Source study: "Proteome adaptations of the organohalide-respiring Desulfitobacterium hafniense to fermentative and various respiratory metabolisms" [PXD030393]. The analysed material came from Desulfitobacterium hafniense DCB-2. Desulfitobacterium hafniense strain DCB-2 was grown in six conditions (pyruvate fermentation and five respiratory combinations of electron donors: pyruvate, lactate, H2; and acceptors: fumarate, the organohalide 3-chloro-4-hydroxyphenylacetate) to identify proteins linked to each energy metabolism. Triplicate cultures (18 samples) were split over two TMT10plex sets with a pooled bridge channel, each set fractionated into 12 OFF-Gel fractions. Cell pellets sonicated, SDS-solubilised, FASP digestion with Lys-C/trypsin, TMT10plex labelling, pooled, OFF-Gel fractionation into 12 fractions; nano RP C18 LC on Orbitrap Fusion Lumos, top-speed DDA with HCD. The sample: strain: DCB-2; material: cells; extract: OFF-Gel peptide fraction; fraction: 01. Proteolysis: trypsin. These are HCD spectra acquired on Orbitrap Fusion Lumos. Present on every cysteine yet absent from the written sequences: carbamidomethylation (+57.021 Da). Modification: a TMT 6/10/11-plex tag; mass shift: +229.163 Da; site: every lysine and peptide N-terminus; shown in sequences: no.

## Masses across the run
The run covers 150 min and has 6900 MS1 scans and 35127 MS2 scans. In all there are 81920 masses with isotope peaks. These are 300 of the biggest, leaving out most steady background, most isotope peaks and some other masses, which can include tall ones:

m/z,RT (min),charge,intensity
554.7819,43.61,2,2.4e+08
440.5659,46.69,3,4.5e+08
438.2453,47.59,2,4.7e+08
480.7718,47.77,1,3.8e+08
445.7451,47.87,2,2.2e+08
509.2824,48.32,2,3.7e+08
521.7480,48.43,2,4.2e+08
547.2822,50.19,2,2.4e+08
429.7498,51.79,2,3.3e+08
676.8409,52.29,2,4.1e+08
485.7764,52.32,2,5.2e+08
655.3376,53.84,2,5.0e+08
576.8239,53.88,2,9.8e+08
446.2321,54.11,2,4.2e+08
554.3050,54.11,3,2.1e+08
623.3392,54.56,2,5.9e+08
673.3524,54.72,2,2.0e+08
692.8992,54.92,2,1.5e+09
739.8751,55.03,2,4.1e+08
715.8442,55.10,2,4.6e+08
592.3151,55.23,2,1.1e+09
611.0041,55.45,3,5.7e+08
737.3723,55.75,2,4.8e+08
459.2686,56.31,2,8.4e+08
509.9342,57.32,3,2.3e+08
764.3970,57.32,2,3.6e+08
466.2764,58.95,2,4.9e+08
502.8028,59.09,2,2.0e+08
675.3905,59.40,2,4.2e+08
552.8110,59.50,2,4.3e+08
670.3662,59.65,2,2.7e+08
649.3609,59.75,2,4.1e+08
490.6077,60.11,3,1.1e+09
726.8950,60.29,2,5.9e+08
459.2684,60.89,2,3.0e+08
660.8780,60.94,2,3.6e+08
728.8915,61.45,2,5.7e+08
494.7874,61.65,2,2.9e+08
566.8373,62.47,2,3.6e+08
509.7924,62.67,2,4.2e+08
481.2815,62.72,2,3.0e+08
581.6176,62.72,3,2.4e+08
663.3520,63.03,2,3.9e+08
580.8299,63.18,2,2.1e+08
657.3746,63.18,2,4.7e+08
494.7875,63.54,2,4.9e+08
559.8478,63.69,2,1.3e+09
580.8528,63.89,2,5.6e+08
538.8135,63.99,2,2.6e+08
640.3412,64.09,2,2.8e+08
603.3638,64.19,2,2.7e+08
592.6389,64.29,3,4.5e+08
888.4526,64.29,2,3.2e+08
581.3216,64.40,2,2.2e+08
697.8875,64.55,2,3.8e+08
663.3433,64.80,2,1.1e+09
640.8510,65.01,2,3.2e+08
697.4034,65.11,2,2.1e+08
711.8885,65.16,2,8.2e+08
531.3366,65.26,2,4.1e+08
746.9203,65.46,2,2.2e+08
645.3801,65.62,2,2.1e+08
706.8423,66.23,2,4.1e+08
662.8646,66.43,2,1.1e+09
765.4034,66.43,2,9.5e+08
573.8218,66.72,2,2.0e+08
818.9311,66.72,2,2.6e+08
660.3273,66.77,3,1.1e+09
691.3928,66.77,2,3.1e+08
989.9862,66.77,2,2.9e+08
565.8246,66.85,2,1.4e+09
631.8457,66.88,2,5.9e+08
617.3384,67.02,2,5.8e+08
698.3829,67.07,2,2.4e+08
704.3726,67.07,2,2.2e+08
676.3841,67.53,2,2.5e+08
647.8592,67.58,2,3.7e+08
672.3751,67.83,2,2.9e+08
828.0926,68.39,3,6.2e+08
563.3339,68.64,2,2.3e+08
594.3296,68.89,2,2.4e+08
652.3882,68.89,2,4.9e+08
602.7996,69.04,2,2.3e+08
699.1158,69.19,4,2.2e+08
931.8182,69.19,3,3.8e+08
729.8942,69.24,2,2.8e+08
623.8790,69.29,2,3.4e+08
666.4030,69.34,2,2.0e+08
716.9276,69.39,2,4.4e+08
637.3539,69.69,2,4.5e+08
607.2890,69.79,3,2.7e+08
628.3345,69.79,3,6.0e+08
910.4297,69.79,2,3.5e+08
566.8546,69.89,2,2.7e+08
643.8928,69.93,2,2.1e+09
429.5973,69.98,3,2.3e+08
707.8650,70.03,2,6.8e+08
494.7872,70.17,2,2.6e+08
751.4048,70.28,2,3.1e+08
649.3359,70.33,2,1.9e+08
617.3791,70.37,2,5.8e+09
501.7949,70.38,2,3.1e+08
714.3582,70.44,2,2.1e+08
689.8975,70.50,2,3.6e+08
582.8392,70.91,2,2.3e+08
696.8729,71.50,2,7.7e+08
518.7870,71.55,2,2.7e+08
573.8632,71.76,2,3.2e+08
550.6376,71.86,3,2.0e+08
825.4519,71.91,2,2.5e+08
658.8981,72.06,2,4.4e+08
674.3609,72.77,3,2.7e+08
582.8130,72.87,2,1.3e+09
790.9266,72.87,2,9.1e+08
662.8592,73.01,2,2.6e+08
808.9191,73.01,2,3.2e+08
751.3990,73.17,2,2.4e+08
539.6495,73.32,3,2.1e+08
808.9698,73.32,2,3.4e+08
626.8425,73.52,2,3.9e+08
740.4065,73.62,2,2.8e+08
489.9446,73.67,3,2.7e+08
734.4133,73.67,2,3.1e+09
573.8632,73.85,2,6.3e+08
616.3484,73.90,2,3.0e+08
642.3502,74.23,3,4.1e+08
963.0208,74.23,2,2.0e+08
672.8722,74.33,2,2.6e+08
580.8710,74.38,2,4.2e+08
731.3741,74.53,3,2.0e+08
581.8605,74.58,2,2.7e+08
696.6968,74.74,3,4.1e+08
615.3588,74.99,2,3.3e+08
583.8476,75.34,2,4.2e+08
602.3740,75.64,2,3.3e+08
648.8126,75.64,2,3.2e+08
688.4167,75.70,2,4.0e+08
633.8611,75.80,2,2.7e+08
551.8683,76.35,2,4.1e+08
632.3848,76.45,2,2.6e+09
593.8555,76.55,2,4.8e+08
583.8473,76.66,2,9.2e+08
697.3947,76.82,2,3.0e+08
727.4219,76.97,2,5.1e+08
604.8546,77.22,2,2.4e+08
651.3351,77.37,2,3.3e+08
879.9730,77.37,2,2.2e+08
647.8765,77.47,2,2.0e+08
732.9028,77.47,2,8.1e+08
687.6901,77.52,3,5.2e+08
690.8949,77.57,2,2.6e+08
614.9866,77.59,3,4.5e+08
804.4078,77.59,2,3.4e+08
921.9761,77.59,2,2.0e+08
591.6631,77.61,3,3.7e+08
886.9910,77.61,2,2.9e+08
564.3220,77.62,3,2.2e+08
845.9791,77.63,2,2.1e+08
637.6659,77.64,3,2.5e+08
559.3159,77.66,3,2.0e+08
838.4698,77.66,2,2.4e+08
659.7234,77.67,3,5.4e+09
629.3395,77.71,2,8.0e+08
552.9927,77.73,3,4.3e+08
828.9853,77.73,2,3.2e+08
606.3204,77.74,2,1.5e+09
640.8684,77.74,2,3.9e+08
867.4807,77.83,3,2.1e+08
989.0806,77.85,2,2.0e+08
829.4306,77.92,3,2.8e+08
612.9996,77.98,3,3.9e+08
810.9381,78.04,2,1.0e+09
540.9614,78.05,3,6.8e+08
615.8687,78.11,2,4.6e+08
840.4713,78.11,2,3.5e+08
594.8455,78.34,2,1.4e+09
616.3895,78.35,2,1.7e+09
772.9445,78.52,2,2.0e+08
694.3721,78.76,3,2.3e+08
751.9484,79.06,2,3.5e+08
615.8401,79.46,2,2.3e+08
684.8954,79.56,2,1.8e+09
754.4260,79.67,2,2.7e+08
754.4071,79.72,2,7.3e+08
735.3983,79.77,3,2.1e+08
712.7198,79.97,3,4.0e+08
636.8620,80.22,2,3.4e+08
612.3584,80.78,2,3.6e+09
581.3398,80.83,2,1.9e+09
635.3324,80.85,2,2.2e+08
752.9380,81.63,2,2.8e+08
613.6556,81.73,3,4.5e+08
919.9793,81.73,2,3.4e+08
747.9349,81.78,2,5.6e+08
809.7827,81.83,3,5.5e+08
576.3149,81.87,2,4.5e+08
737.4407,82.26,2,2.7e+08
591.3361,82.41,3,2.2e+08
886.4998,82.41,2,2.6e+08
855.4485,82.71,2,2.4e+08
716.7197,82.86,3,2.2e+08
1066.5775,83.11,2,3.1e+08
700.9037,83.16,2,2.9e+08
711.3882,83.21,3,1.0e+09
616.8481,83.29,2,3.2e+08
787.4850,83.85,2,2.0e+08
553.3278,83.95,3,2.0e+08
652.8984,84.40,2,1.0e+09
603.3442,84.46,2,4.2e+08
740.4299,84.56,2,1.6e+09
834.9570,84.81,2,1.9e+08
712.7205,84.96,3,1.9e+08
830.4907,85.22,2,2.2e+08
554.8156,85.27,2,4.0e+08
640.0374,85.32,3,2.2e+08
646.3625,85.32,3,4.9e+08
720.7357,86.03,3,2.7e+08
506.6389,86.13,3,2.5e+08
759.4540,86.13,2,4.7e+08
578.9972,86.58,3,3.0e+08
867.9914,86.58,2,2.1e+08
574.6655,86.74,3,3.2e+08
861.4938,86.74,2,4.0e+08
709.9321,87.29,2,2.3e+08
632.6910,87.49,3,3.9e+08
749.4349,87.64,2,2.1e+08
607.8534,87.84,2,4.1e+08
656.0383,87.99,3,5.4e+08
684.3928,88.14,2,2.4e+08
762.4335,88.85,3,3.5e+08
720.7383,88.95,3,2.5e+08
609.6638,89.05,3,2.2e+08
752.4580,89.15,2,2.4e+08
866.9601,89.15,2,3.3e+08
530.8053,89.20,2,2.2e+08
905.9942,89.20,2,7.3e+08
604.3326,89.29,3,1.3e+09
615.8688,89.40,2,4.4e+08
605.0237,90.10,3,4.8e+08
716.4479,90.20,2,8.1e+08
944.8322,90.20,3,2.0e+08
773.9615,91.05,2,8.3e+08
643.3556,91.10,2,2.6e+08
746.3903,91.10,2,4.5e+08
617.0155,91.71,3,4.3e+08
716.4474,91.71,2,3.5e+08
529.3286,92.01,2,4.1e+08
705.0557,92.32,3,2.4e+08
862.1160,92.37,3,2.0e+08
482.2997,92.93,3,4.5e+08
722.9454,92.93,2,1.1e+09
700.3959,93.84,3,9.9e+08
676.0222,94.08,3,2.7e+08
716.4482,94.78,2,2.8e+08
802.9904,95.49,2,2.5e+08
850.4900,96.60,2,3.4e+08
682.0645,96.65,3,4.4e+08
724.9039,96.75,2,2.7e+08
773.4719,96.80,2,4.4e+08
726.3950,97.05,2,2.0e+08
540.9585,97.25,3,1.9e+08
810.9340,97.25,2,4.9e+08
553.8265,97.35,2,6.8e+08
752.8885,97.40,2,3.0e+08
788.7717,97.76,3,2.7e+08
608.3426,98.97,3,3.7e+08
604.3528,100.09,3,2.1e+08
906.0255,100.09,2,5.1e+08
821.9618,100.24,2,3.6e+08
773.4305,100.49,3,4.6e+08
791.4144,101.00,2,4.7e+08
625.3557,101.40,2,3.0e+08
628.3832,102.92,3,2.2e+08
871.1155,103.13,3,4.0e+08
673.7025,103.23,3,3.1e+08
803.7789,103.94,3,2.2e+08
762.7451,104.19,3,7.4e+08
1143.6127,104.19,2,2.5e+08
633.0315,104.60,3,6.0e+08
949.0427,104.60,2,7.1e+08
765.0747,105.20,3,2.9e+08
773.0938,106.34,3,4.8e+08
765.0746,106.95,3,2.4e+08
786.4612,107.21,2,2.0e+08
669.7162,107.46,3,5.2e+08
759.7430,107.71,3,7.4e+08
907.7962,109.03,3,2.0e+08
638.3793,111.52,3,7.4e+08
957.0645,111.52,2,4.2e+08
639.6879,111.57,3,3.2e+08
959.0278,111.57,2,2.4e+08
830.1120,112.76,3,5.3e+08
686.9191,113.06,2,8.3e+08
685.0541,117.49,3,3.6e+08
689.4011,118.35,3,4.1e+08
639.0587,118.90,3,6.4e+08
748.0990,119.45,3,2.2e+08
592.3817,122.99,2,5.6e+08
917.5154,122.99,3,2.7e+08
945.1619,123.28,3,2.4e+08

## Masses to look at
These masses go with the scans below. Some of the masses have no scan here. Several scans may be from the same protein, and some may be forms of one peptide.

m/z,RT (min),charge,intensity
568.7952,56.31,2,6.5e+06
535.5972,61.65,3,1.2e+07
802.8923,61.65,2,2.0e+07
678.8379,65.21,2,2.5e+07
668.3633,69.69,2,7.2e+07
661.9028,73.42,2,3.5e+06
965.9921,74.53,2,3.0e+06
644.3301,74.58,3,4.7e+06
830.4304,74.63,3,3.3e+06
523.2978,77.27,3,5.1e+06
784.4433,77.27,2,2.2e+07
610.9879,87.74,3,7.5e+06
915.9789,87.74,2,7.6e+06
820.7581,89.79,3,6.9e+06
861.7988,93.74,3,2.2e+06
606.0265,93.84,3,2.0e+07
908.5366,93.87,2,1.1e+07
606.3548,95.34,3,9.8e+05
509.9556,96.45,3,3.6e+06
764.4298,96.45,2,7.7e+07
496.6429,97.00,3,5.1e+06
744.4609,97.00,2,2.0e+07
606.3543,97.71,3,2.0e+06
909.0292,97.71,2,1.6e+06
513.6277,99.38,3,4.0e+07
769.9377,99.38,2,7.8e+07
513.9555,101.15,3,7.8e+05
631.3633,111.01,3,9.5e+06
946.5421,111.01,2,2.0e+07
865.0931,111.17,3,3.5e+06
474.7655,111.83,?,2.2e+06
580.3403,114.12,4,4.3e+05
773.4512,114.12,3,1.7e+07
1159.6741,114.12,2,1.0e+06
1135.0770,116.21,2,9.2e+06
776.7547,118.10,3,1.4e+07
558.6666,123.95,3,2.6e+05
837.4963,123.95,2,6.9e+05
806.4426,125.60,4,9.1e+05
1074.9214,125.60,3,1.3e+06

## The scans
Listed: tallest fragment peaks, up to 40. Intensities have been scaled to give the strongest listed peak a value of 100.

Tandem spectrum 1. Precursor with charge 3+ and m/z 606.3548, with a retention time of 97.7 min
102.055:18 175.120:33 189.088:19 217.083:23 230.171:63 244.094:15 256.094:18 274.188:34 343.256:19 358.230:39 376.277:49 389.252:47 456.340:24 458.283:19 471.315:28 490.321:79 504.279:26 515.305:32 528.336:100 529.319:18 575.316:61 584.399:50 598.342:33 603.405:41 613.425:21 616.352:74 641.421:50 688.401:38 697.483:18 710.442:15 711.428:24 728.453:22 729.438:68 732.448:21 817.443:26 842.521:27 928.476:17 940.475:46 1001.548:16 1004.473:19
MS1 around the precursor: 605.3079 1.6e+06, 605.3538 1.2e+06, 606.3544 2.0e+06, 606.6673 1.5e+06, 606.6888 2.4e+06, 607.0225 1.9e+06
Match: EVASLLNEQ[Deamidated]INK
Probability correct: 0.95
Annotated peaks:
490.321,y2
616.352,b4
729.438,b5
230.171,whole tag
376.277,y1
603.405,y3
598.342,b4-H2O
842.521,b6
711.428,b5-H2O
732.448,y4
458.283,b2
102.055,imm. E
529.319,b3

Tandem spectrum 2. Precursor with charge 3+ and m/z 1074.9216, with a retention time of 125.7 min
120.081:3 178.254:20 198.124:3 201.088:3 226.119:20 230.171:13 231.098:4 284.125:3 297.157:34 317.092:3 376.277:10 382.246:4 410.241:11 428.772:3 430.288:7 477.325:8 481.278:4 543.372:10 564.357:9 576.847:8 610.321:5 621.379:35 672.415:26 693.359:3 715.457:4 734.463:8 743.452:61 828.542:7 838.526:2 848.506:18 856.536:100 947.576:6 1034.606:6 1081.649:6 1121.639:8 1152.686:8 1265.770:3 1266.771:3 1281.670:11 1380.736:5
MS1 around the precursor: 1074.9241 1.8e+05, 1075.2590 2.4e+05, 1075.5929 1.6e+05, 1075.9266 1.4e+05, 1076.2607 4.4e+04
Match: SLIEAIPQALAETEFVCSSVNIGSTK
Probability correct: 0.99
Annotated peaks:
856.536,b6
743.452,b5
621.379,y4
297.157,internal-PQA
672.415,b4
226.119,internal-PQ
848.506,y6
230.171,whole tag
1281.670,y10
410.241,internal-AIPQ
543.372,b3
376.277,y1
564.357,y3
1152.686,b9
734.463,y5
477.325,y2
1121.639,y9
430.288,b2
828.542,a6
1081.649,b8
1034.606,y8
947.576,y7
610.321,internal-PQALAE
1380.736,y11
481.278,internal-PQALA
231.098,internal-ET
715.457,a5
1266.771,b10 iso1
1265.770,b10
198.124,internal-PQ-CO
120.081,imm. F
201.088,internal-EA
838.526,b6-H2O

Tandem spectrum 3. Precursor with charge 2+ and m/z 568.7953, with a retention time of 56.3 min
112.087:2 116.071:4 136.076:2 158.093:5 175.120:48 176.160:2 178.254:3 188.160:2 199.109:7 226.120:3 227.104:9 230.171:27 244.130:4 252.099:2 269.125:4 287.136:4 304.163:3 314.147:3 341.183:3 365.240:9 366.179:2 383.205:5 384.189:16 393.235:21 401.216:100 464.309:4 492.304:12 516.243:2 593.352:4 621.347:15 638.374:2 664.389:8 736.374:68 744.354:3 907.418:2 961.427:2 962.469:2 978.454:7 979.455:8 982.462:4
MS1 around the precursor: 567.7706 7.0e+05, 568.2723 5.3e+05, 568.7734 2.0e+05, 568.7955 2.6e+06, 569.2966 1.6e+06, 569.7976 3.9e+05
Match: YVEDPER
Probability correct: 0.99
Annotated peaks:
401.216,y3
736.374,b4
175.120,y1
230.171,whole tag
393.235,b1
384.189,y3-NH3
621.347,b3
492.304,b2
227.104,internal-PE
365.240,a1
199.109,internal-PE-CO
158.093,y1-NH3
383.205,y3-H2O
464.309,a2
287.136,y2-NH3
593.352,a3
304.163,y2
744.354,y6
136.076,imm. Y
516.243,y4
112.087,imm. R-NH3
962.469,b6

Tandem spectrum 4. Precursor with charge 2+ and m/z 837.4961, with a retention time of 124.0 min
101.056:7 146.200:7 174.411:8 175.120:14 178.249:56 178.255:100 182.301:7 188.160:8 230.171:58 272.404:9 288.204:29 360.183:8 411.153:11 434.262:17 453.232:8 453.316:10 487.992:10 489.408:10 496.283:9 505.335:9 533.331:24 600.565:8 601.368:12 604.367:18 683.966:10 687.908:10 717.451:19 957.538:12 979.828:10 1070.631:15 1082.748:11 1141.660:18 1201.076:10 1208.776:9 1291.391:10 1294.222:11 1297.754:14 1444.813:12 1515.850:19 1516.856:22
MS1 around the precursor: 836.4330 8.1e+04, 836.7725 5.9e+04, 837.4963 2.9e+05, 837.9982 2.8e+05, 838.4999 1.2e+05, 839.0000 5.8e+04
Match: FGVALLNEALELR
Probability correct: 0.99
Annotated peaks:
230.171,whole tag
288.204,y2
533.331,b3
717.451,b5
604.367,b4
1141.660,y10
434.262,b2
1070.631,y9
1297.754,y12
175.120,y1
957.538,y8
601.368,y5
505.335,a3

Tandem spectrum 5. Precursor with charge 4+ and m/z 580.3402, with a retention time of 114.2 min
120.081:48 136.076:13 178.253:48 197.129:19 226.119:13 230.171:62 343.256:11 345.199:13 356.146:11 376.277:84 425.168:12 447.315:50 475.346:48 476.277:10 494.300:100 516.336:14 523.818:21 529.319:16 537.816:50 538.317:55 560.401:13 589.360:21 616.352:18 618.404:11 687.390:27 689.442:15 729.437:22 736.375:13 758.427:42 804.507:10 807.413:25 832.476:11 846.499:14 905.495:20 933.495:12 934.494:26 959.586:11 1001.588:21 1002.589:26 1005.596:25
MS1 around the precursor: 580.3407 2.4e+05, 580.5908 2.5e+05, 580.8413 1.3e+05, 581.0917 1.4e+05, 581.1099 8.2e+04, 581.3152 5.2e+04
Match: VM[Oxidation]LIGSLPEESIETVVK
Probability correct: 0.90
Annotated peaks:
494.300,y7-NH3^2+
376.277,y1
230.171,whole tag
475.346,y2
589.360,b3
846.499,b6
959.586,b7
356.146,internal-PEE
804.507,y5
476.277,b2

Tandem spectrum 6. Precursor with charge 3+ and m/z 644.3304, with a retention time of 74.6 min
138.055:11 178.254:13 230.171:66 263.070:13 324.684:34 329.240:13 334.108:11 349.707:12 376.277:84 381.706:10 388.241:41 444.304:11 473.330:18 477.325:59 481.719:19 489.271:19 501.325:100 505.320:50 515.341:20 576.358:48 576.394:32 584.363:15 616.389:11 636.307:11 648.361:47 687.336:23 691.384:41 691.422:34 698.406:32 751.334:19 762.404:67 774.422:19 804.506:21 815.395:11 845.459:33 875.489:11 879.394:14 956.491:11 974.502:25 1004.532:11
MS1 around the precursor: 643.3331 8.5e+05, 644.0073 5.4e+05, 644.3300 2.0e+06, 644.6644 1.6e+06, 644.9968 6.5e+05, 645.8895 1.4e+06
Match: VCM[Oxidation]DQTM[Oxidation]LDVTK
Probability correct: 0.99
Annotated peaks:
376.277,y1
230.171,whole tag
477.325,y2
691.422,y4
576.394,y3
687.336,b4-CH4SO
804.506,y5
751.334,b4
489.271,b2
879.394,b5
329.240,b1
815.395,b5-CH4SO
636.307,b3

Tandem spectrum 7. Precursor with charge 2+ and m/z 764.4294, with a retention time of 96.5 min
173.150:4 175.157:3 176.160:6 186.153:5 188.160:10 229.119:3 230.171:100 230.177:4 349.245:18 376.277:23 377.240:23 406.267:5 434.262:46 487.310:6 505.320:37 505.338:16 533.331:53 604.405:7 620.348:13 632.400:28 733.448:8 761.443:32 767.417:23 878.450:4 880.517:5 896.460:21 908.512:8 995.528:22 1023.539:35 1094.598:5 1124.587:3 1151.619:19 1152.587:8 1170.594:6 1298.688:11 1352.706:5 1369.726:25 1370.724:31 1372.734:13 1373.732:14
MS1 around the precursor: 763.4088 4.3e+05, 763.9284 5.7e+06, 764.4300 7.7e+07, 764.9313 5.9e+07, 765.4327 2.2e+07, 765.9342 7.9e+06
Match: FGVVEFDEK
Probability correct: 0.99
Annotated peaks:
230.171,whole tag
533.331,b3
434.262,b2
505.320,y2
1023.539,b7
761.443,b5
632.400,b4
377.240,b1
376.277,y1
767.417,y4
995.528,y6
896.460,y5
1151.619,y8
349.245,a1
505.338,a3
620.348,y3
908.512,b6
1152.587,b8
733.448,a5
604.405,a4
487.310,y2-H2O
880.517,a6
1094.598,y7
406.267,a2
878.450,y5-H2O
229.119,internal-VE
1124.587,a8

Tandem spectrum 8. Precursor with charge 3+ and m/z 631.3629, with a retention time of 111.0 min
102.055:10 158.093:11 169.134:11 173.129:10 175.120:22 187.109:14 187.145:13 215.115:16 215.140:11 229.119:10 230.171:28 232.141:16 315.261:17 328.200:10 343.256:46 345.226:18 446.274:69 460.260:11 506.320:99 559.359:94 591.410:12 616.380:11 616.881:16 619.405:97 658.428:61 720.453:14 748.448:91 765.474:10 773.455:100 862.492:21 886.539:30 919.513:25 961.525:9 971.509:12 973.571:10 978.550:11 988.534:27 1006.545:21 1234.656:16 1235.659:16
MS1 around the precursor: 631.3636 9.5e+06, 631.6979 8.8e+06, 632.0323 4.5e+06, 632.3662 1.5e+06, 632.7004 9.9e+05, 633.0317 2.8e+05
Match: IYLENGSLDVITLGR
Probability correct: 0.99
Annotated peaks:
773.455,y7
506.320,b2
619.405,b3
559.359,y5
748.448,b4
446.274,y4
658.428,y6
343.256,b1
886.539,y8
230.171,whole tag
988.534,b7-H2O
919.513,b6
175.120,y1
1006.545,b7
862.492,b5
345.226,y3
315.261,a1
232.141,y2
215.115,y2-NH3
1235.659,b9 iso1
1234.656,b9
720.453,a4
187.145,internal-IT-CO
591.410,a3
215.140,internal-IT
158.093,y1-NH3
978.550,a7
102.055,imm. E
328.200,y3-NH3
229.119,internal-LD
973.571,y9

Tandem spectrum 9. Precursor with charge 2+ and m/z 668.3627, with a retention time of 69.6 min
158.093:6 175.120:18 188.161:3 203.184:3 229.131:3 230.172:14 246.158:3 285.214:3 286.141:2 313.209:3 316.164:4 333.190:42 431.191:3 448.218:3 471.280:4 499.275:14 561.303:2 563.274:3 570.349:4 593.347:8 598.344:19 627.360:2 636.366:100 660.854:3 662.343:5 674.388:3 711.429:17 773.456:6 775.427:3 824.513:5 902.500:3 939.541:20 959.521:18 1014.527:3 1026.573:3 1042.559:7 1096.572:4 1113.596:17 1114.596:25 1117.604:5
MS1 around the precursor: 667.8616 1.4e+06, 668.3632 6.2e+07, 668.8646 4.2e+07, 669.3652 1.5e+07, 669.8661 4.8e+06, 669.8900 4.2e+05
Match: M[Oxidation]GEVILDSAR
Probability correct: 0.99
Annotated peaks:
636.366,precursor-CH4SO^2+
333.190,y3
939.541,b7-CH4SO
598.344,b4-CH4SO
959.521,y9
175.120,y1
711.429,b5-CH4SO
499.275,b3-CH4SO
230.172,whole tag
773.456,y7
158.093,y1-NH3
824.513,b6-CH4SO
662.343,b4
316.164,y3-NH3
229.131,y2-NH3
674.388,y6
775.427,b5
1026.573,b8-CH4SO
246.158,y2
902.500,y8
431.191,y4-NH3
563.274,b3
448.218,y4
561.303,y5
286.141,internal-GEV

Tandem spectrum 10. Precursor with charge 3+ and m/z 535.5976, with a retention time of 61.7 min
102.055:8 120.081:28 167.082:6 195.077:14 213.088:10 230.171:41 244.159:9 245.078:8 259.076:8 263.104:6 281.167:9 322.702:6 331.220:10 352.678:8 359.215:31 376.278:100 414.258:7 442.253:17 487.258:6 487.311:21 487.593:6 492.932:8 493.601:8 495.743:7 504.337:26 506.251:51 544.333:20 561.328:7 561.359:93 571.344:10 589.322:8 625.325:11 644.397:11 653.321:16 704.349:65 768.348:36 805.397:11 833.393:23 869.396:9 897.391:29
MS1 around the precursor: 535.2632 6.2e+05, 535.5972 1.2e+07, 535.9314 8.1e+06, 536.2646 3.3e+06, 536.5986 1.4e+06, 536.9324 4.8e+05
Match: EM[Oxidation]FDEM[Oxidation]GQK
Probability correct: 0.99
Annotated peaks:
376.278,y1
561.359,y3
704.349,b4-CH4SO
506.251,b2
230.171,whole tag
768.348,b4
359.215,b1
897.391,b5
120.081,imm. F
504.337,y2
833.393,b5-CH4SO
487.311,y2-NH3
544.333,y3-NH3
442.253,b2-CH4SO
653.321,b3
625.325,a3
644.397,y4-CH4SO
331.220,a1
869.396,a5
244.159,y2-NH3^2+
589.322,b3-CH4SO
245.078,internal-DE
102.055,imm. E
263.104,internal-FD

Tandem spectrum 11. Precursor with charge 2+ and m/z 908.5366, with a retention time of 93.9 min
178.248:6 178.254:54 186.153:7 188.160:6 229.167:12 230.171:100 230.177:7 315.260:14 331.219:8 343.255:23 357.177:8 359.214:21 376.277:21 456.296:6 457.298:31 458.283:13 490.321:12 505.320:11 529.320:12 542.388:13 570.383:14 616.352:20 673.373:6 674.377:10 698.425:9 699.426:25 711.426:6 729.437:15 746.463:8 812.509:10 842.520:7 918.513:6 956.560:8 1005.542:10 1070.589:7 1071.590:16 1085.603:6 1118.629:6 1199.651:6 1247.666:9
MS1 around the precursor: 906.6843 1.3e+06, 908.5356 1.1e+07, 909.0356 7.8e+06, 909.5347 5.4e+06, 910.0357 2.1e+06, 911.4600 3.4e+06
Compared with scan 1, the neutral mass is about 0.98 Da lighter. The peaks in common include scan 1's b2, b3, b4, b5, b6, y1 and y2.
Match: EVASLLNEQINK
Probability correct: 0.99
Annotated peaks:
230.171,whole tag
376.277,y1
359.214,b1
616.352,b4
729.437,b5
458.283,b2
529.320,b3
490.321,y2
331.219,a1
357.177,internal-LNE
956.560,b7
842.520,b6
711.426,b5-H2O
1085.603,b8

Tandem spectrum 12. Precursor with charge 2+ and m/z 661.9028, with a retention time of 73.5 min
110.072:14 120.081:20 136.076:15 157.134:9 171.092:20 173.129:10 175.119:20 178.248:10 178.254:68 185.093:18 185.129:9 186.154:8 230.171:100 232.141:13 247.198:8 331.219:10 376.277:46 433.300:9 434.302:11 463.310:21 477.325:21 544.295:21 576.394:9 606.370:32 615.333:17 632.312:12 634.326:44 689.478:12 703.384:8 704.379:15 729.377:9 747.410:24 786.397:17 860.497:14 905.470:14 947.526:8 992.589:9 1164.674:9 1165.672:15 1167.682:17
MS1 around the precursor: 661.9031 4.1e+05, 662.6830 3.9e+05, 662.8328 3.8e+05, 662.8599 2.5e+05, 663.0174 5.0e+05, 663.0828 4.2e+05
Match: TSTDLISK
Probability correct: 0.99
Annotated peaks:
230.171,whole tag
376.277,y1
634.326,b4
747.410,b5
463.310,y2
860.497,b6
689.478,y4
331.219,b1
992.589,y7
576.394,y3
947.526,b7

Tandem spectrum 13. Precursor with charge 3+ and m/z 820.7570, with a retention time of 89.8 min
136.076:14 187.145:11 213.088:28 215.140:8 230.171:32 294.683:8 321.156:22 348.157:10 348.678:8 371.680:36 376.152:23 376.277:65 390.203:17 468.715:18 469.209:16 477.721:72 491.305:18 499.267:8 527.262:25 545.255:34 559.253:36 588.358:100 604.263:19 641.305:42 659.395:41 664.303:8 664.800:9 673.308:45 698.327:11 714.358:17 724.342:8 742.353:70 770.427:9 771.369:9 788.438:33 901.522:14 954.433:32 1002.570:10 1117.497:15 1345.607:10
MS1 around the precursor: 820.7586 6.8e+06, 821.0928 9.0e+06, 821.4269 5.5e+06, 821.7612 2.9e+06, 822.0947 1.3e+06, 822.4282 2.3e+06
Match: CHNTPDYIDLTIEAPDK
Probability correct: 0.99
Annotated peaks:
588.358,y3
477.721,b6^2+
742.353,b4
376.277,y1
673.308,b9^2+
641.305,b3
659.395,y4
371.680,b4^2+
559.253,b7^2+
788.438,y5
230.171,whole tag
954.433,b6
213.088,internal-PD
527.262,b2
376.152,internal-PDY
321.156,b3^2+
604.263,internal-PDYID
468.715,b6-H2O^2+
491.305,y2
714.358,a4
390.203,b1
469.209,b6-NH3^2+
1117.497,b7
136.076,imm. Y
901.522,y6
187.145,internal-LT-CO
1002.570,y7
1345.607,b9
664.800,b9-NH3^2+
770.427,y5-H2O
771.369,b11-H2O^2+
294.683,y3^2+
664.303,b9-H2O^2+
499.267,a2
724.342,b4-H2O
215.140,internal-LT

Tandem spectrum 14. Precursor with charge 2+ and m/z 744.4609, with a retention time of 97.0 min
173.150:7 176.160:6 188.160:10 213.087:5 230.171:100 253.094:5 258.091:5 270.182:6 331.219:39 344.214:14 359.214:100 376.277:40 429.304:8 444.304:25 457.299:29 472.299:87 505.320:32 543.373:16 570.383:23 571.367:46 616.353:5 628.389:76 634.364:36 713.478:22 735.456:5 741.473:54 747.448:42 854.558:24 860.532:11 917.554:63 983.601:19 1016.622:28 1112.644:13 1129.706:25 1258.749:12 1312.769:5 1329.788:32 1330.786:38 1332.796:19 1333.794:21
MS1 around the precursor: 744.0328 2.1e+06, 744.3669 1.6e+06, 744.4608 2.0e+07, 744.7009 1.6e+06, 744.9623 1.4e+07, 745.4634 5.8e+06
Match: ELVGIIEEK
Probability correct: 0.99
Annotated peaks:
359.214,b1
230.171,whole tag
472.299,b2
628.389,b4
917.554,y6
741.473,b5
571.367,b3
747.448,y4
376.277,y1
331.219,a1
634.364,y3
505.320,y2
1016.622,y7
444.304,a2
1129.706,y8
854.558,b6
713.478,a5
983.601,b7
543.373,a3
1112.644,b8
860.532,y5
270.182,internal-LVG
735.456,precursor-H2O^2+
616.353,y3-H2O

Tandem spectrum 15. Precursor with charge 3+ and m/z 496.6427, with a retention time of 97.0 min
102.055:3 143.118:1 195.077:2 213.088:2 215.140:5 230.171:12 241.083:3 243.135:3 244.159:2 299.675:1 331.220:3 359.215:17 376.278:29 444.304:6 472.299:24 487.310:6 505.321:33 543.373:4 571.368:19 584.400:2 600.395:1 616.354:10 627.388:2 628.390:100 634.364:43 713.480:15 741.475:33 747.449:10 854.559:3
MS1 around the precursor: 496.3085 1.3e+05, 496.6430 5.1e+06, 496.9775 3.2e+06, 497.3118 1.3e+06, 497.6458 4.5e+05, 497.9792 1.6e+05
Same neutral mass as scan 14, in a different charge state and at about the same time. Shared peaks include that scan's b3, b4, b5, b6, y1, y2, y3 and y4.
Match: ELVGIIEEK
Probability correct: 0.99
Annotated peaks:
628.390,b4
634.364,y3
505.321,y2
741.475,b5
376.278,y1
472.299,b2
571.368,b3
359.215,b1
713.480,a5
230.171,whole tag
616.354,y3-H2O
747.449,y4
487.310,y2-H2O
444.304,a2
215.140,internal-IE-CO
543.373,a3
243.135,internal-IE
331.220,a1
854.559,b6
102.055,imm. E
244.159,y2-H2O^2+
600.395,a4

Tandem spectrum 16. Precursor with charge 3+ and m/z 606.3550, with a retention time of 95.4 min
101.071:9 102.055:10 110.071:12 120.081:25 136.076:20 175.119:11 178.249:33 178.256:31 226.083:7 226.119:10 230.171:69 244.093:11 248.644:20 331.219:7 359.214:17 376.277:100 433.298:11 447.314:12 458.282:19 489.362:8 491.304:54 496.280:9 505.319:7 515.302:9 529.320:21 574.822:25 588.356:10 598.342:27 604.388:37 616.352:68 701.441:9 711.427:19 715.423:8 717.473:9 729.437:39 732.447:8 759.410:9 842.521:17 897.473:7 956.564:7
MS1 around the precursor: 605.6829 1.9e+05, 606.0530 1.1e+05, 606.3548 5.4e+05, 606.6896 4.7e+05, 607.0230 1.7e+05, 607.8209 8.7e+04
Same precursor as scan 1, but 2 min earlier. A modification may sit on another residue here, which would move the fragments between the two sites. Recurring here: that scan's b2, b3, b4, b5, b6, y1 and y4.
Match: EVASLLNEQIN[Deamidated]K
Probability correct: 0.99
Annotated peaks:
376.277,y1
230.171,whole tag
616.352,b4
491.304,y2
729.437,b5
604.388,y3
598.342,b4-H2O
529.320,b3
458.282,b2
711.427,b5-H2O
359.214,b1
842.521,b6
244.093,internal-NE
588.356,a4
102.055,imm. E
701.441,a5
101.071,imm. Q
715.423,y4-NH3
732.447,y4
226.083,internal-NE-H2O
956.564,b7
331.219,a1

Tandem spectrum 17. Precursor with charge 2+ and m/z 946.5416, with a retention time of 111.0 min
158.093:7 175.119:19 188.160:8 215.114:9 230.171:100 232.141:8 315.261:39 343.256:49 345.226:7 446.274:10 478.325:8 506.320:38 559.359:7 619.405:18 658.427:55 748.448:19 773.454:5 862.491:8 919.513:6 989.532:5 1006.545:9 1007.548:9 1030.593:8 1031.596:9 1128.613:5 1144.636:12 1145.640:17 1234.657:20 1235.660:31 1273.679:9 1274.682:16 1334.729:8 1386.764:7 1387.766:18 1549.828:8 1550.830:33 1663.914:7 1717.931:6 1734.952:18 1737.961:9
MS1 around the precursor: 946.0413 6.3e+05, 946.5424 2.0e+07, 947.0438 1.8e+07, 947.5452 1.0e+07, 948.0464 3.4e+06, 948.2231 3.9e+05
The same neutral mass as scan 8, in a different charge state and at about the same time. Shared peaks include scan 8's b9, y1, y2, y3, y4, y5, y6 and y7.
Match: IYLENGSLDVITLGR
Probability correct: 0.99
Annotated peaks:
230.171,whole tag
658.427,y6
343.256,b1
315.261,a1
506.320,b2
1234.657,b9
175.119,y1
748.448,b4
619.405,b3
1145.640,y11 iso1
1144.636,y11
446.274,y4
1007.548,b7 iso1
1273.679,y12
1031.596,y10 iso1
1006.545,b7
215.114,y2-NH3
232.141,y2
1549.828,y14
1030.593,y10
478.325,a2
862.491,b5
345.226,y3
559.359,y5
158.093,y1-NH3
1386.764,y13
919.513,b6
773.454,y7

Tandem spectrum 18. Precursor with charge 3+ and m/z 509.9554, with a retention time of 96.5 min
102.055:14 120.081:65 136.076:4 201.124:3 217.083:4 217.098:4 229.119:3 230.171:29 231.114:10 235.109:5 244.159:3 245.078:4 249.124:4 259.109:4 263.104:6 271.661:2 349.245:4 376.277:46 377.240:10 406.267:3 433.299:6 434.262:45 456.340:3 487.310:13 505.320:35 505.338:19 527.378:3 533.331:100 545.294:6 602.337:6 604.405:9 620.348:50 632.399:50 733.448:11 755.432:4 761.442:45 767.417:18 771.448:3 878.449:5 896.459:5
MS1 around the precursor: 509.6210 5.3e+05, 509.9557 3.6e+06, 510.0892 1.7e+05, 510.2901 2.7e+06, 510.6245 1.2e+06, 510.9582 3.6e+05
The same neutral mass as scan 7, at another charge and at about the same time. Shared peaks include scan 7's b3, b4, b5, y1, y2, y3, y4 and y5.
Match: FGVVEFDEK
Probability correct: 0.99
Annotated peaks:
533.331,b3
120.081,imm. F
632.399,b4
620.348,y3
376.277,y1
434.262,b2
761.442,b5
505.320,y2
230.171,whole tag
505.338,a3
767.417,y4
102.055,imm. E
487.310,y2-H2O
733.448,a5
377.240,b1
604.405,a4
263.104,internal-FD
602.337,y3-H2O
235.109,internal-FD-CO
878.449,y5-H2O
896.459,y5
217.083,internal-DE-CO
349.245,a1
245.078,internal-DE
244.159,y2-H2O^2+
229.119,internal-VE
201.124,internal-VE-CO
406.267,a2

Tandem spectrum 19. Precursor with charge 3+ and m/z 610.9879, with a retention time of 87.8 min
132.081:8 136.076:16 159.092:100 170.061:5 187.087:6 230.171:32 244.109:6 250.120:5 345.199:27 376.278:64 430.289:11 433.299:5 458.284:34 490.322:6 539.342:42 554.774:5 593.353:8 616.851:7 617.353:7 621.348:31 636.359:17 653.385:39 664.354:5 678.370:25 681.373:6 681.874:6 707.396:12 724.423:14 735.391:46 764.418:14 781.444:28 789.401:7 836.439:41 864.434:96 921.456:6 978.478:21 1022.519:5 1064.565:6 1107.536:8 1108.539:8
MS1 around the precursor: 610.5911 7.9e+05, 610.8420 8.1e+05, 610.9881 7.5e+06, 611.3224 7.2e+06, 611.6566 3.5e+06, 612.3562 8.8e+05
Match: DLYGGEWGANYK
Probability correct: 0.99
Annotated peaks:
159.092,imm. W
864.434,b6
376.278,y1
735.391,b5
539.342,y2
836.439,a6
653.385,y3
458.284,b2
230.171,whole tag
621.348,b3
781.444,y5
345.199,b1
678.370,b4
636.359,y3-NH3
136.076,imm. Y
724.423,y4
764.418,y5-NH3
707.396,y4-NH3
430.289,a2
593.353,a3
1108.539,b8 iso1
1107.536,b8
244.109,internal-WG

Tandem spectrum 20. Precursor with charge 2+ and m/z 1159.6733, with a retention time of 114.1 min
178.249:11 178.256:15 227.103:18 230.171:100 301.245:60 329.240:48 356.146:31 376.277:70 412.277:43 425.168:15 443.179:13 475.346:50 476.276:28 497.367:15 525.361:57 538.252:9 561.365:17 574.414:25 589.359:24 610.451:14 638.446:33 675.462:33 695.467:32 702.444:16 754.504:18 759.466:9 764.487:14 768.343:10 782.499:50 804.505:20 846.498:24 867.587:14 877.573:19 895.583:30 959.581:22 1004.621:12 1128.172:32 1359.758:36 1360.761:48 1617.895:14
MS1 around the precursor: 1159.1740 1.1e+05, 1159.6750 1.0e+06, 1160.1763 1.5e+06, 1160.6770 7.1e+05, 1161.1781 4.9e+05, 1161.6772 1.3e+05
Same neutral mass as scan 5, at another charge and at about the same time. Shared peaks include scan 5's b2, b3, b6, b7, y1, y2 and y5.
Match: VM[Oxidation]LIGSLPEESIETVVK
Probability correct: 0.99
Annotated peaks:
230.171,whole tag
376.277,y1
301.245,a1
525.361,b3-CH4SO
475.346,y2
782.499,b6-CH4SO
329.240,b1
1360.761,y10 iso1
412.277,b2-CH4SO
1359.758,y10
675.462,y4
638.446,b4-CH4SO
695.467,b5-CH4SO
356.146,internal-PEE
895.583,b7-CH4SO
476.276,b2
574.414,y3
846.498,b6
589.359,b3
959.581,b7
804.505,y5
227.103,internal-PE
561.365,a3
702.444,b4
443.179,internal-PEES
1004.621,y7
759.466,b5

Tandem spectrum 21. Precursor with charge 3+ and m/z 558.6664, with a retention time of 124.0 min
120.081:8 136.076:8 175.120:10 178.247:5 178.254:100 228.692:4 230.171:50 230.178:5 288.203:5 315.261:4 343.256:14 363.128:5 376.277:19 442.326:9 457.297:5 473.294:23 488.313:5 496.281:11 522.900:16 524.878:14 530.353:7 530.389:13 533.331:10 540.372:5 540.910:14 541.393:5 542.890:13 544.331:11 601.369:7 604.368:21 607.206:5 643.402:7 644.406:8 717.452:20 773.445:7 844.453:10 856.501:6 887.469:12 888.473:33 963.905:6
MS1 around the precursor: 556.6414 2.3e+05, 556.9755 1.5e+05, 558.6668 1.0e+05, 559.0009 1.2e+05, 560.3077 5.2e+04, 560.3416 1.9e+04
The same neutral mass as scan 4, at another charge and at about the same time. The peaks in common include scan 4's b3, b4, b5, y1, y2 and y5.
Match: FGVALLNEALELR
Probability correct: 0.99
Annotated peaks:
230.171,whole tag
604.368,b4
717.452,b5
844.453,y7
533.331,b3
175.120,y1
120.081,imm. F
601.369,y5
288.203,y2

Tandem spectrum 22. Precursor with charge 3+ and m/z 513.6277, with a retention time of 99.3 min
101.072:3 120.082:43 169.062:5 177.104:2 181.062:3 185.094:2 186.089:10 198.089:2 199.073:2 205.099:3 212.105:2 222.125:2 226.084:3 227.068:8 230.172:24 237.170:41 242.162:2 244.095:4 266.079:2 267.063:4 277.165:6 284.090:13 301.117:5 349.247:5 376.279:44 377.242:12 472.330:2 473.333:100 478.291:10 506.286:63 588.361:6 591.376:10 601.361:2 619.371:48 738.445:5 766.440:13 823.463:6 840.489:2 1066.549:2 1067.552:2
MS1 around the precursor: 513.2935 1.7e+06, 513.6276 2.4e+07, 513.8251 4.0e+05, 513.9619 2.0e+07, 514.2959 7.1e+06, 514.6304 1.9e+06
Match: FELFGQDPK
Probability correct: 0.99
Annotated peaks:
473.333,y2
506.286,b2
619.371,b3
376.279,y1
120.082,imm. F
237.170,y2^2+
230.172,whole tag
766.440,b4
377.242,b1
186.089,internal-GQ
478.291,a2
591.376,a3
823.463,b5
588.361,y3
738.445,a4
349.247,a1
301.117,internal-GQD
244.095,internal-QD
205.099,internal-FG
101.072,imm. Q
601.361,b3-H2O
1067.552,b7 iso1
1066.549,b7
177.104,internal-FG-CO

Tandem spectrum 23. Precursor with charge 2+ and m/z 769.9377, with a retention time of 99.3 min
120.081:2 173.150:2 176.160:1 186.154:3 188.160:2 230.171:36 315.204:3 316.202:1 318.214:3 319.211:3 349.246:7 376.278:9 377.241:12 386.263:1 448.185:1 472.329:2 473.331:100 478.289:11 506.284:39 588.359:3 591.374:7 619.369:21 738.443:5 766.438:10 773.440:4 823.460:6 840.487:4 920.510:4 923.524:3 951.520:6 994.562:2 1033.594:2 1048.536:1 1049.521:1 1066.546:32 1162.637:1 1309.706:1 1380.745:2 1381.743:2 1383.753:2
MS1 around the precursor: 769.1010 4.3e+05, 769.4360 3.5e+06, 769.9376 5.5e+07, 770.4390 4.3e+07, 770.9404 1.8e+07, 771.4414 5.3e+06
Same neutral mass as scan 22, at another charge and at about the same time. The peaks in common include that scan's b2, b3, b4, b5, b7, y1, y2 and y3.
Match: FELFGQDPK
Probability correct: 0.99
Annotated peaks:
473.331,y2
506.284,b2
230.171,whole tag
1066.546,b7
619.369,b3
377.241,b1
478.289,a2
766.438,b4
376.278,y1
349.246,a1
591.374,a3
951.520,b6
823.460,b5
738.443,a4
773.440,y5
920.510,y6
923.524,a6
588.359,y3
1033.594,y7
120.081,imm. F
1049.521,b7-NH3
1162.637,y8
448.185,internal-FGQD
1048.536,b7-H2O

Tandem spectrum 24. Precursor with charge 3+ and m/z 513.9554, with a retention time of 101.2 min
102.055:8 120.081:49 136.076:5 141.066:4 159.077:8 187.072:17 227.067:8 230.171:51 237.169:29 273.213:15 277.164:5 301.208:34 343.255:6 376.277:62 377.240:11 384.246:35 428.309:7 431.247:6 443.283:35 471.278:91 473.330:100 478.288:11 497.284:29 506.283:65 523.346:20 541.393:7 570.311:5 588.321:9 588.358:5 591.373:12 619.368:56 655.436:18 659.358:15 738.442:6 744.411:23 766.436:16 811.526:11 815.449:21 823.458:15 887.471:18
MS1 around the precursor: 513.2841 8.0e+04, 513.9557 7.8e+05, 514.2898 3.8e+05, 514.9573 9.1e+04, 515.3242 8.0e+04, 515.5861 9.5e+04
Relative to scan 22, the neutral mass is about 0.98 Da heavier. Shared peaks include scan 22's b2, b3, b4, b5, y1, y2, y2^2+ and y3.
Match: FELFGQ[Deamidated]DPK
Probability correct: 0.98
Annotated peaks:
473.330,y2
506.283,b2
376.277,y1
619.368,b3
230.171,whole tag
120.081,imm. F
237.169,y2^2+
187.072,internal-GQ[Deamidated]
766.436,b4
823.458,b5
591.373,a3
377.240,b1
478.288,a2
159.077,internal-GQ[Deamidated]-CO
102.055,imm. E
738.442,a4
588.358,y3

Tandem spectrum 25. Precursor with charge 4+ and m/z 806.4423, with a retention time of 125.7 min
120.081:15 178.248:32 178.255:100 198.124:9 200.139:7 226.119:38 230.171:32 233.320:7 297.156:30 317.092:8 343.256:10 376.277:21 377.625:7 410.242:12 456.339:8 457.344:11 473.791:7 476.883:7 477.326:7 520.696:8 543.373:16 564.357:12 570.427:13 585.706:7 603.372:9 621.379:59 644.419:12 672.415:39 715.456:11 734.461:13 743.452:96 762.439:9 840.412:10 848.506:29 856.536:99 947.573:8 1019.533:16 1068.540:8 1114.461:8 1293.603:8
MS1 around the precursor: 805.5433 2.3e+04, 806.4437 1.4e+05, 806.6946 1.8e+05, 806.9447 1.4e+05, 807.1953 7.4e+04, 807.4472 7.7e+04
Same neutral mass as scan 2, in a different charge state and at about the same time. Shared peaks include that scan's b6, y1, y2, y3, y4, y5, y6 and y7.
Match: SLIEAIPQALAETEFVCSSVNIGSTK
Probability correct: 0.90
Annotated peaks:
856.536,b6
743.452,b5
621.379,y4
672.415,b4
226.119,internal-PQ
230.171,whole tag
297.156,internal-PQA
848.506,y6
376.277,y1
543.373,b3
120.081,imm. F
734.461,y5
410.242,internal-AIPQ
564.357,y3
644.419,a4
715.456,a5
198.124,internal-PQ-CO
603.372,y4-H2O
947.573,y7
477.326,y2

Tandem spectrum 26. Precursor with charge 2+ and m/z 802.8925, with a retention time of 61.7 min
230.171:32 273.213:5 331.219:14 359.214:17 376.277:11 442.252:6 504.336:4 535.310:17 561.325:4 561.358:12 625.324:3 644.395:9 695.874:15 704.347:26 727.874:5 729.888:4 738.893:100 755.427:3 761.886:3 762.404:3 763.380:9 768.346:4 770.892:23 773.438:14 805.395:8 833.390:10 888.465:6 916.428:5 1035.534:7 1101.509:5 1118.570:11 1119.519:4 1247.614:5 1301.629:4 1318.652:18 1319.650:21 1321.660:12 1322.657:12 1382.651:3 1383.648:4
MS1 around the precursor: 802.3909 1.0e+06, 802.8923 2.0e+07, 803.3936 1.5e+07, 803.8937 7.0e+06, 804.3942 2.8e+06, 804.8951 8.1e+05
The same neutral mass as scan 10, at another charge and at about the same time. Recurring here: scan 10's b1, b4, y1, y2 and y3.
Match: EM[Oxidation]FDEM[Oxidation]GQK
Probability correct: 0.90
Annotated peaks:
230.171,whole tag
704.347,b4-CH4SO
770.892,precursor-CH4SO^2+
359.214,b1
773.438,y5-CH4SO
331.219,a1
561.358,y3
376.277,y1
833.390,b5-CH4SO
644.395,y4-CH4SO
1035.534,y7-CH4SO
442.252,b2-CH4SO
888.465,y6-CH4SO
504.336,y2
768.346,b4
625.324,a3

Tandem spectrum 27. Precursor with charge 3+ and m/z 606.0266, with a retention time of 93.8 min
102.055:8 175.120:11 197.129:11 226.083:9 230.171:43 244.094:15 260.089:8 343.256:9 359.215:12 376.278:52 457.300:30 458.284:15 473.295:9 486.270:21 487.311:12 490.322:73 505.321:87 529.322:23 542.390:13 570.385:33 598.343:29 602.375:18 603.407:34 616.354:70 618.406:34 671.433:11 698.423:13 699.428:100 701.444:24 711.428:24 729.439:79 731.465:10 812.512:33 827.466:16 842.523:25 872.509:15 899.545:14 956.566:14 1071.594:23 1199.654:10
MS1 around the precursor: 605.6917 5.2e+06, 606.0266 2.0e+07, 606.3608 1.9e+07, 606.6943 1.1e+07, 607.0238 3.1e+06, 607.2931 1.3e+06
The same neutral mass as scan 11, in a different charge state and at about the same time. Recurring here: that scan's b2, b3, b4, b5, b6, b7, y1 and y2.
Match: EVASLLNEQINK
Probability correct: 0.99
Annotated peaks:
729.439,b5
490.322,y2
616.354,b4
376.278,y1
230.171,whole tag
603.407,y3
598.343,b4-H2O
842.523,b6
711.428,b5-H2O
701.444,a5
529.322,b3
244.094,internal-NE
458.284,b2
956.566,b7
359.215,b1
731.465,y4
226.083,internal-NE-H2O
473.295,y2-NH3
102.055,imm. E

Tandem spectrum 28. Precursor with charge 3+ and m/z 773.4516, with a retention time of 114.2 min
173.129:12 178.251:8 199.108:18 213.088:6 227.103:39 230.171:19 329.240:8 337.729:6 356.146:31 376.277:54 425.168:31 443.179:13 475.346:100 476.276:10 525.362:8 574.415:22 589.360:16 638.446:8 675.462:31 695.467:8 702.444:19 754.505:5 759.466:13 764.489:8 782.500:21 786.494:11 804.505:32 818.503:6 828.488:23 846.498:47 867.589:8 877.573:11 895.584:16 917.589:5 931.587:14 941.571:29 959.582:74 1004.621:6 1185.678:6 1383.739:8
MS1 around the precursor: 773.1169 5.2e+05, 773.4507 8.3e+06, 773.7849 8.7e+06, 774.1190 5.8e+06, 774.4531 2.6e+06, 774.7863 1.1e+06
Same neutral mass as scan 20, in a different charge state and at about the same time. Recurring here: that scan's b6, b7, y1, y2, y3, y4, y5 and y7.
Match: VM[Oxidation]LIGSLPEESIETVVK
Probability correct: 0.99
Annotated peaks:
475.346,y2
959.582,b7
376.277,y1
846.498,b6
227.103,internal-PE
804.505,y5
356.146,internal-PEE
675.462,y4
941.571,b7-H2O
828.488,b6-H2O
574.415,y3
782.500,b6-CH4SO
230.171,whole tag
702.444,b4
199.108,internal-PE-CO
895.584,b7-CH4SO
589.360,b3
931.587,a7
443.179,internal-PEES
759.466,b5
786.494,y5-H2O
476.276,b2
1383.739,b11-H2O
638.446,b4-CH4SO
695.467,b5-CH4SO
525.362,b3-CH4SO
329.240,b1
818.503,a6
1185.678,b9
1004.621,y7
917.589,y6

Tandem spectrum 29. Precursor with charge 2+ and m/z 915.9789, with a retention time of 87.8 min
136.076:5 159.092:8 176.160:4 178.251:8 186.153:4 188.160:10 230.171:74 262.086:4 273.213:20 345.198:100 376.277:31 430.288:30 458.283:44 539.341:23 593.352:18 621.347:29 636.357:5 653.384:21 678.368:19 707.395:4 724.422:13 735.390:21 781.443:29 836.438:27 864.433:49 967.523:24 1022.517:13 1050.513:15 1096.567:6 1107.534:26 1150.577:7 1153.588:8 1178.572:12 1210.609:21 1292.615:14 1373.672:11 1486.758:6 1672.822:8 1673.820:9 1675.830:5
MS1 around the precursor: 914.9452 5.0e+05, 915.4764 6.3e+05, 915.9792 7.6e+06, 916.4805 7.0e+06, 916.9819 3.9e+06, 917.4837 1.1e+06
The same neutral mass as scan 19, in a different charge state and at about the same time. Shared peaks include scan 19's b5, b6, b8, y1, y2, y3, y4 and y5.
Match: DLYGGEWGANYK
Probability correct: 0.99
Annotated peaks:
345.198,b1
230.171,whole tag
864.433,b6
458.283,b2
376.277,y1
430.288,a2
621.347,b3
781.443,y5
836.438,a6
1107.534,b8
967.523,y6
539.341,y2
735.390,b5
653.384,y3
1210.609,y9
678.368,b4
593.352,a3
1050.513,b7
1292.615,b10
1022.517,a7
724.422,y4
1178.572,b9
1373.672,y10
1153.588,y8
159.092,imm. W
1150.577,a9
1096.567,y7
1486.758,y11
136.076,imm. Y
636.357,y3-NH3
707.395,y4-NH3

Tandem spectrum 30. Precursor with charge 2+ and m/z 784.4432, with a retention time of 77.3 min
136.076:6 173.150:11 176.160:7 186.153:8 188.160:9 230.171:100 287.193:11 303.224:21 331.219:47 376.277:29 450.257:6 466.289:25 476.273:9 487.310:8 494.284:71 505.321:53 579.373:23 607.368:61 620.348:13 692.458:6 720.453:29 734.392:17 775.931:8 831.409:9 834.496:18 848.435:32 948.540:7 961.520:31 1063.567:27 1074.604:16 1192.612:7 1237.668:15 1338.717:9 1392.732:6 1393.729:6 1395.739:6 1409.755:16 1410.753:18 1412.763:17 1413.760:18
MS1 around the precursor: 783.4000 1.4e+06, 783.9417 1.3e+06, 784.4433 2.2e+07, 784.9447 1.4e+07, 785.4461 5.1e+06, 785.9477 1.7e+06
Match: TYLLNNDEK
Probability correct: 0.99
Annotated peaks:
230.171,whole tag
494.284,b2
607.368,b3
505.321,y2
331.219,b1
848.435,y5
961.520,y6
720.453,b4
376.277,y1
1063.567,b7
466.289,a2
579.373,a3
303.224,a1
834.496,b5
734.392,y4
1074.604,y7
1237.668,y8
620.348,y3
831.409,y5-NH3
476.273,b2-H2O
775.931,precursor-NH3^2+
487.310,y2-H2O
948.540,b6
1192.612,b8
136.076,imm. Y
692.458,a4

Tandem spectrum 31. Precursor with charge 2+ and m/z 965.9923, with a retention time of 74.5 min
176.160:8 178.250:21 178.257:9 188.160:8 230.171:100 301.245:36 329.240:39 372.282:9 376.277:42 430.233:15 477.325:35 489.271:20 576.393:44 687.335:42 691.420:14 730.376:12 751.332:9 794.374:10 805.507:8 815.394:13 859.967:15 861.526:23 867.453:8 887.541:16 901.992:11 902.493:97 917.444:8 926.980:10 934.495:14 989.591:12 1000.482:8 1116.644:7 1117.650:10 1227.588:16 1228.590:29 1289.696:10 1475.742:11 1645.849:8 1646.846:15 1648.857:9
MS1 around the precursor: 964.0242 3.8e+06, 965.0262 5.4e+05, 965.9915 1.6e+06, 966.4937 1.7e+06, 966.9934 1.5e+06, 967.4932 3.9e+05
Same neutral mass as scan 6, in a different charge state and at about the same time. Shared peaks include scan 6's b1, b2, b4, y1, y2, y3 and y4.
Match: VCM[Oxidation]DQTM[Oxidation]LDVTK
Probability correct: 0.99
Annotated peaks:
230.171,whole tag
576.393,y3
687.335,b4-CH4SO
376.277,y1
329.240,b1
301.245,a1
477.325,y2
489.271,b2
887.541,y6-CH4SO
691.420,y4
815.394,b5-CH4SO
1117.650,y8-CH4SO iso1
751.332,b4
1116.644,y8-CH4SO

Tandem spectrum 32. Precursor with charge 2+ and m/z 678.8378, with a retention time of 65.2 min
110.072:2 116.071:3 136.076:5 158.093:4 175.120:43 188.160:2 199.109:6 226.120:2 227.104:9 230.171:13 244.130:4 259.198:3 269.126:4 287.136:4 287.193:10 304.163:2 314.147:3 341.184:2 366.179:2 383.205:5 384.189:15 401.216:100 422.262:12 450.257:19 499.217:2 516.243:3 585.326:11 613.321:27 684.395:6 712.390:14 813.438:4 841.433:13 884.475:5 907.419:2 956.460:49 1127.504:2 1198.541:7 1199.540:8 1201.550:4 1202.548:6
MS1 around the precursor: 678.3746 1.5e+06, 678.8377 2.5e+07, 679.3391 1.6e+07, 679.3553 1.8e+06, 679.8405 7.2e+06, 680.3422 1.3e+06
Compared with scan 3, this peptide measures about 220.09 Da heavier. Recurring here: scan 3's y1, y2, y3 and y4. Shifted by that mass: that scan's b1 to 613.321 (b3 here), b2 to 712.390 (b4 here), b3 to 841.433 (b5 here), b4 to 956.460 (b6 here).
Match: GYYVEDPER
Probability correct: 0.99
Annotated peaks:
401.216,y3
956.460,b6
175.120,y1
613.321,b3
450.257,b2
384.189,y3-NH3
712.390,b4
230.171,whole tag
841.433,b5
422.262,a2
585.326,a3
287.193,b1
227.104,internal-PE
199.109,internal-PE-CO
684.395,a4
136.076,imm. Y
383.205,y3-H2O
287.136,y2-NH3
158.093,y1-NH3
813.438,a5
259.198,a1
516.243,y4
304.163,y2
499.217,y4-NH3
907.419,y7

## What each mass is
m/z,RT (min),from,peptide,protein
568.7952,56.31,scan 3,YVEDPER,Glucose-1-phosphate thymidylyltransferase (B8FWH6)
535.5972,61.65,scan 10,EM[Oxidation]FDEM[Oxidation]GQK,Rhamnan synthesis F (B8FVR3)
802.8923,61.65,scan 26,EM[Oxidation]FDEM[Oxidation]GQK,Rhamnan synthesis F (B8FVR3)
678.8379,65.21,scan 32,GYYVEDPER,Glucose-1-phosphate thymidylyltransferase (B8FWH6)
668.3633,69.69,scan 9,M[Oxidation]GEVILDSAR,UPF0210 protein Dhaf_1127 (B8FZW3)
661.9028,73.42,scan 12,TSTDLISK,Ferritin (B8FST0)
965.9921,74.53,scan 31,VCM[Oxidation]DQTM[Oxidation]LDVTK,Alanine racemase (B8G280)
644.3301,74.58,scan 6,VCM[Oxidation]DQTM[Oxidation]LDVTK,Alanine racemase (B8G280)
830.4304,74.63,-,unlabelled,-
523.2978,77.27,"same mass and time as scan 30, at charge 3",TYLLNNDEK,Ferritin (B8FST0)
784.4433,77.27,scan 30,TYLLNNDEK,Ferritin (B8FST0)
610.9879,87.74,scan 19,DLYGGEWGANYK,Rhamnan synthesis F (B8FVR3)
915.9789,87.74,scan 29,DLYGGEWGANYK,Rhamnan synthesis F (B8FVR3)
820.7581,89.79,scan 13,CHNTPDYIDLTIEAPDK,Rhamnan synthesis F (B8FVR3)
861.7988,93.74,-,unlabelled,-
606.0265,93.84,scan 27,EVASLLNEQINK,Ferritin (B8FST0)
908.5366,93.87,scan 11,EVASLLNEQINK,Ferritin (B8FST0)
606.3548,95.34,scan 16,EVASLLNEQIN[Deamidated]K,Ferritin (B8FST0)
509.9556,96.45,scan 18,FGVVEFDEK,Glucose-1-phosphate thymidylyltransferase (B8FWH6)
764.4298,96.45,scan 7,FGVVEFDEK,Glucose-1-phosphate thymidylyltransferase (B8FWH6)
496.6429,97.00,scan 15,ELVGIIEEK,Rhamnan synthesis F (B8FVR3)
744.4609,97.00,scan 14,ELVGIIEEK,Rhamnan synthesis F (B8FVR3)
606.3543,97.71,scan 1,EVASLLNEQ[Deamidated]INK,Ferritin (B8FST0)
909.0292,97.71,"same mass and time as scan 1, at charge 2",EVASLLNEQ[Deamidated]INK,Ferritin (B8FST0)
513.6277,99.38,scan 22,FELFGQDPK,Ferritin (B8FST0)
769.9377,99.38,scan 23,FELFGQDPK,Ferritin (B8FST0)
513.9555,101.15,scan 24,FELFGQ[Deamidated]DPK,Ferritin (B8FST0)
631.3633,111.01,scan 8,IYLENGSLDVITLGR,Glucose-1-phosphate thymidylyltransferase (B8FWH6)
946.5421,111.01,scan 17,IYLENGSLDVITLGR,Glucose-1-phosphate thymidylyltransferase (B8FWH6)
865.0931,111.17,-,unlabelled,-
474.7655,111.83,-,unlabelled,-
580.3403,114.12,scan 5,VM[Oxidation]LIGSLPEESIETVVK,Alanine racemase (B8G280)
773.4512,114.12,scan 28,VM[Oxidation]LIGSLPEESIETVVK,Alanine racemase (B8G280)
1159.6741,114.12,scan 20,VM[Oxidation]LIGSLPEESIETVVK,Alanine racemase (B8G280)
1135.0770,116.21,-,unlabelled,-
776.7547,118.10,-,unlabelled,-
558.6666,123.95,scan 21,FGVALLNEALELR,Alanine racemase (B8G280)
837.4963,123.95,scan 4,FGVALLNEALELR,Alanine racemase (B8G280)
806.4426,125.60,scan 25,SLIEAIPQALAETEFVCSSVNIGSTK,UPF0210 protein Dhaf_1127 (B8FZW3)
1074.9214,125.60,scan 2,SLIEAIPQALAETEFVCSSVNIGSTK,UPF0210 protein Dhaf_1127 (B8FZW3)

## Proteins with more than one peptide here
- Scans 1, 11, 12, 16, 22, 23, 24, 27 and 30: 4 peptides of Ferritin (Dhaf_2260, B8FST0). These scans cover residues 5-16, 59-67 and 133-149 of its 170 residues.
- Scans 2, 9 and 25: 2 peptides of UPF0210 protein Dhaf_1127 (Dhaf_1127, B8FZW3). These scans cover residues 132-157 and 168-177 of its 455 residues.
- Scans 3, 7, 8, 17, 18 and 32: 4 peptides of Glucose-1-phosphate thymidylyltransferase (Dhaf_4472, B8FWH6). These scans cover residues 134-151 and 203-217 of its 292 residues.
- Scans 4, 5, 6, 20, 21, 28 and 31: 3 peptides of Alanine racemase (Dhaf_1342, B8G280). These scans cover residues 59-71, 79-95 and 308-319 of its 370 residues.
- Scans 10, 13, 14, 15, 19, 26 and 29: 4 peptides of Rhamnan synthesis F (Dhaf_4462, B8FVR3). These scans cover residues 104-112, 190-206, 329-337 and 438-449 of its 606 residues.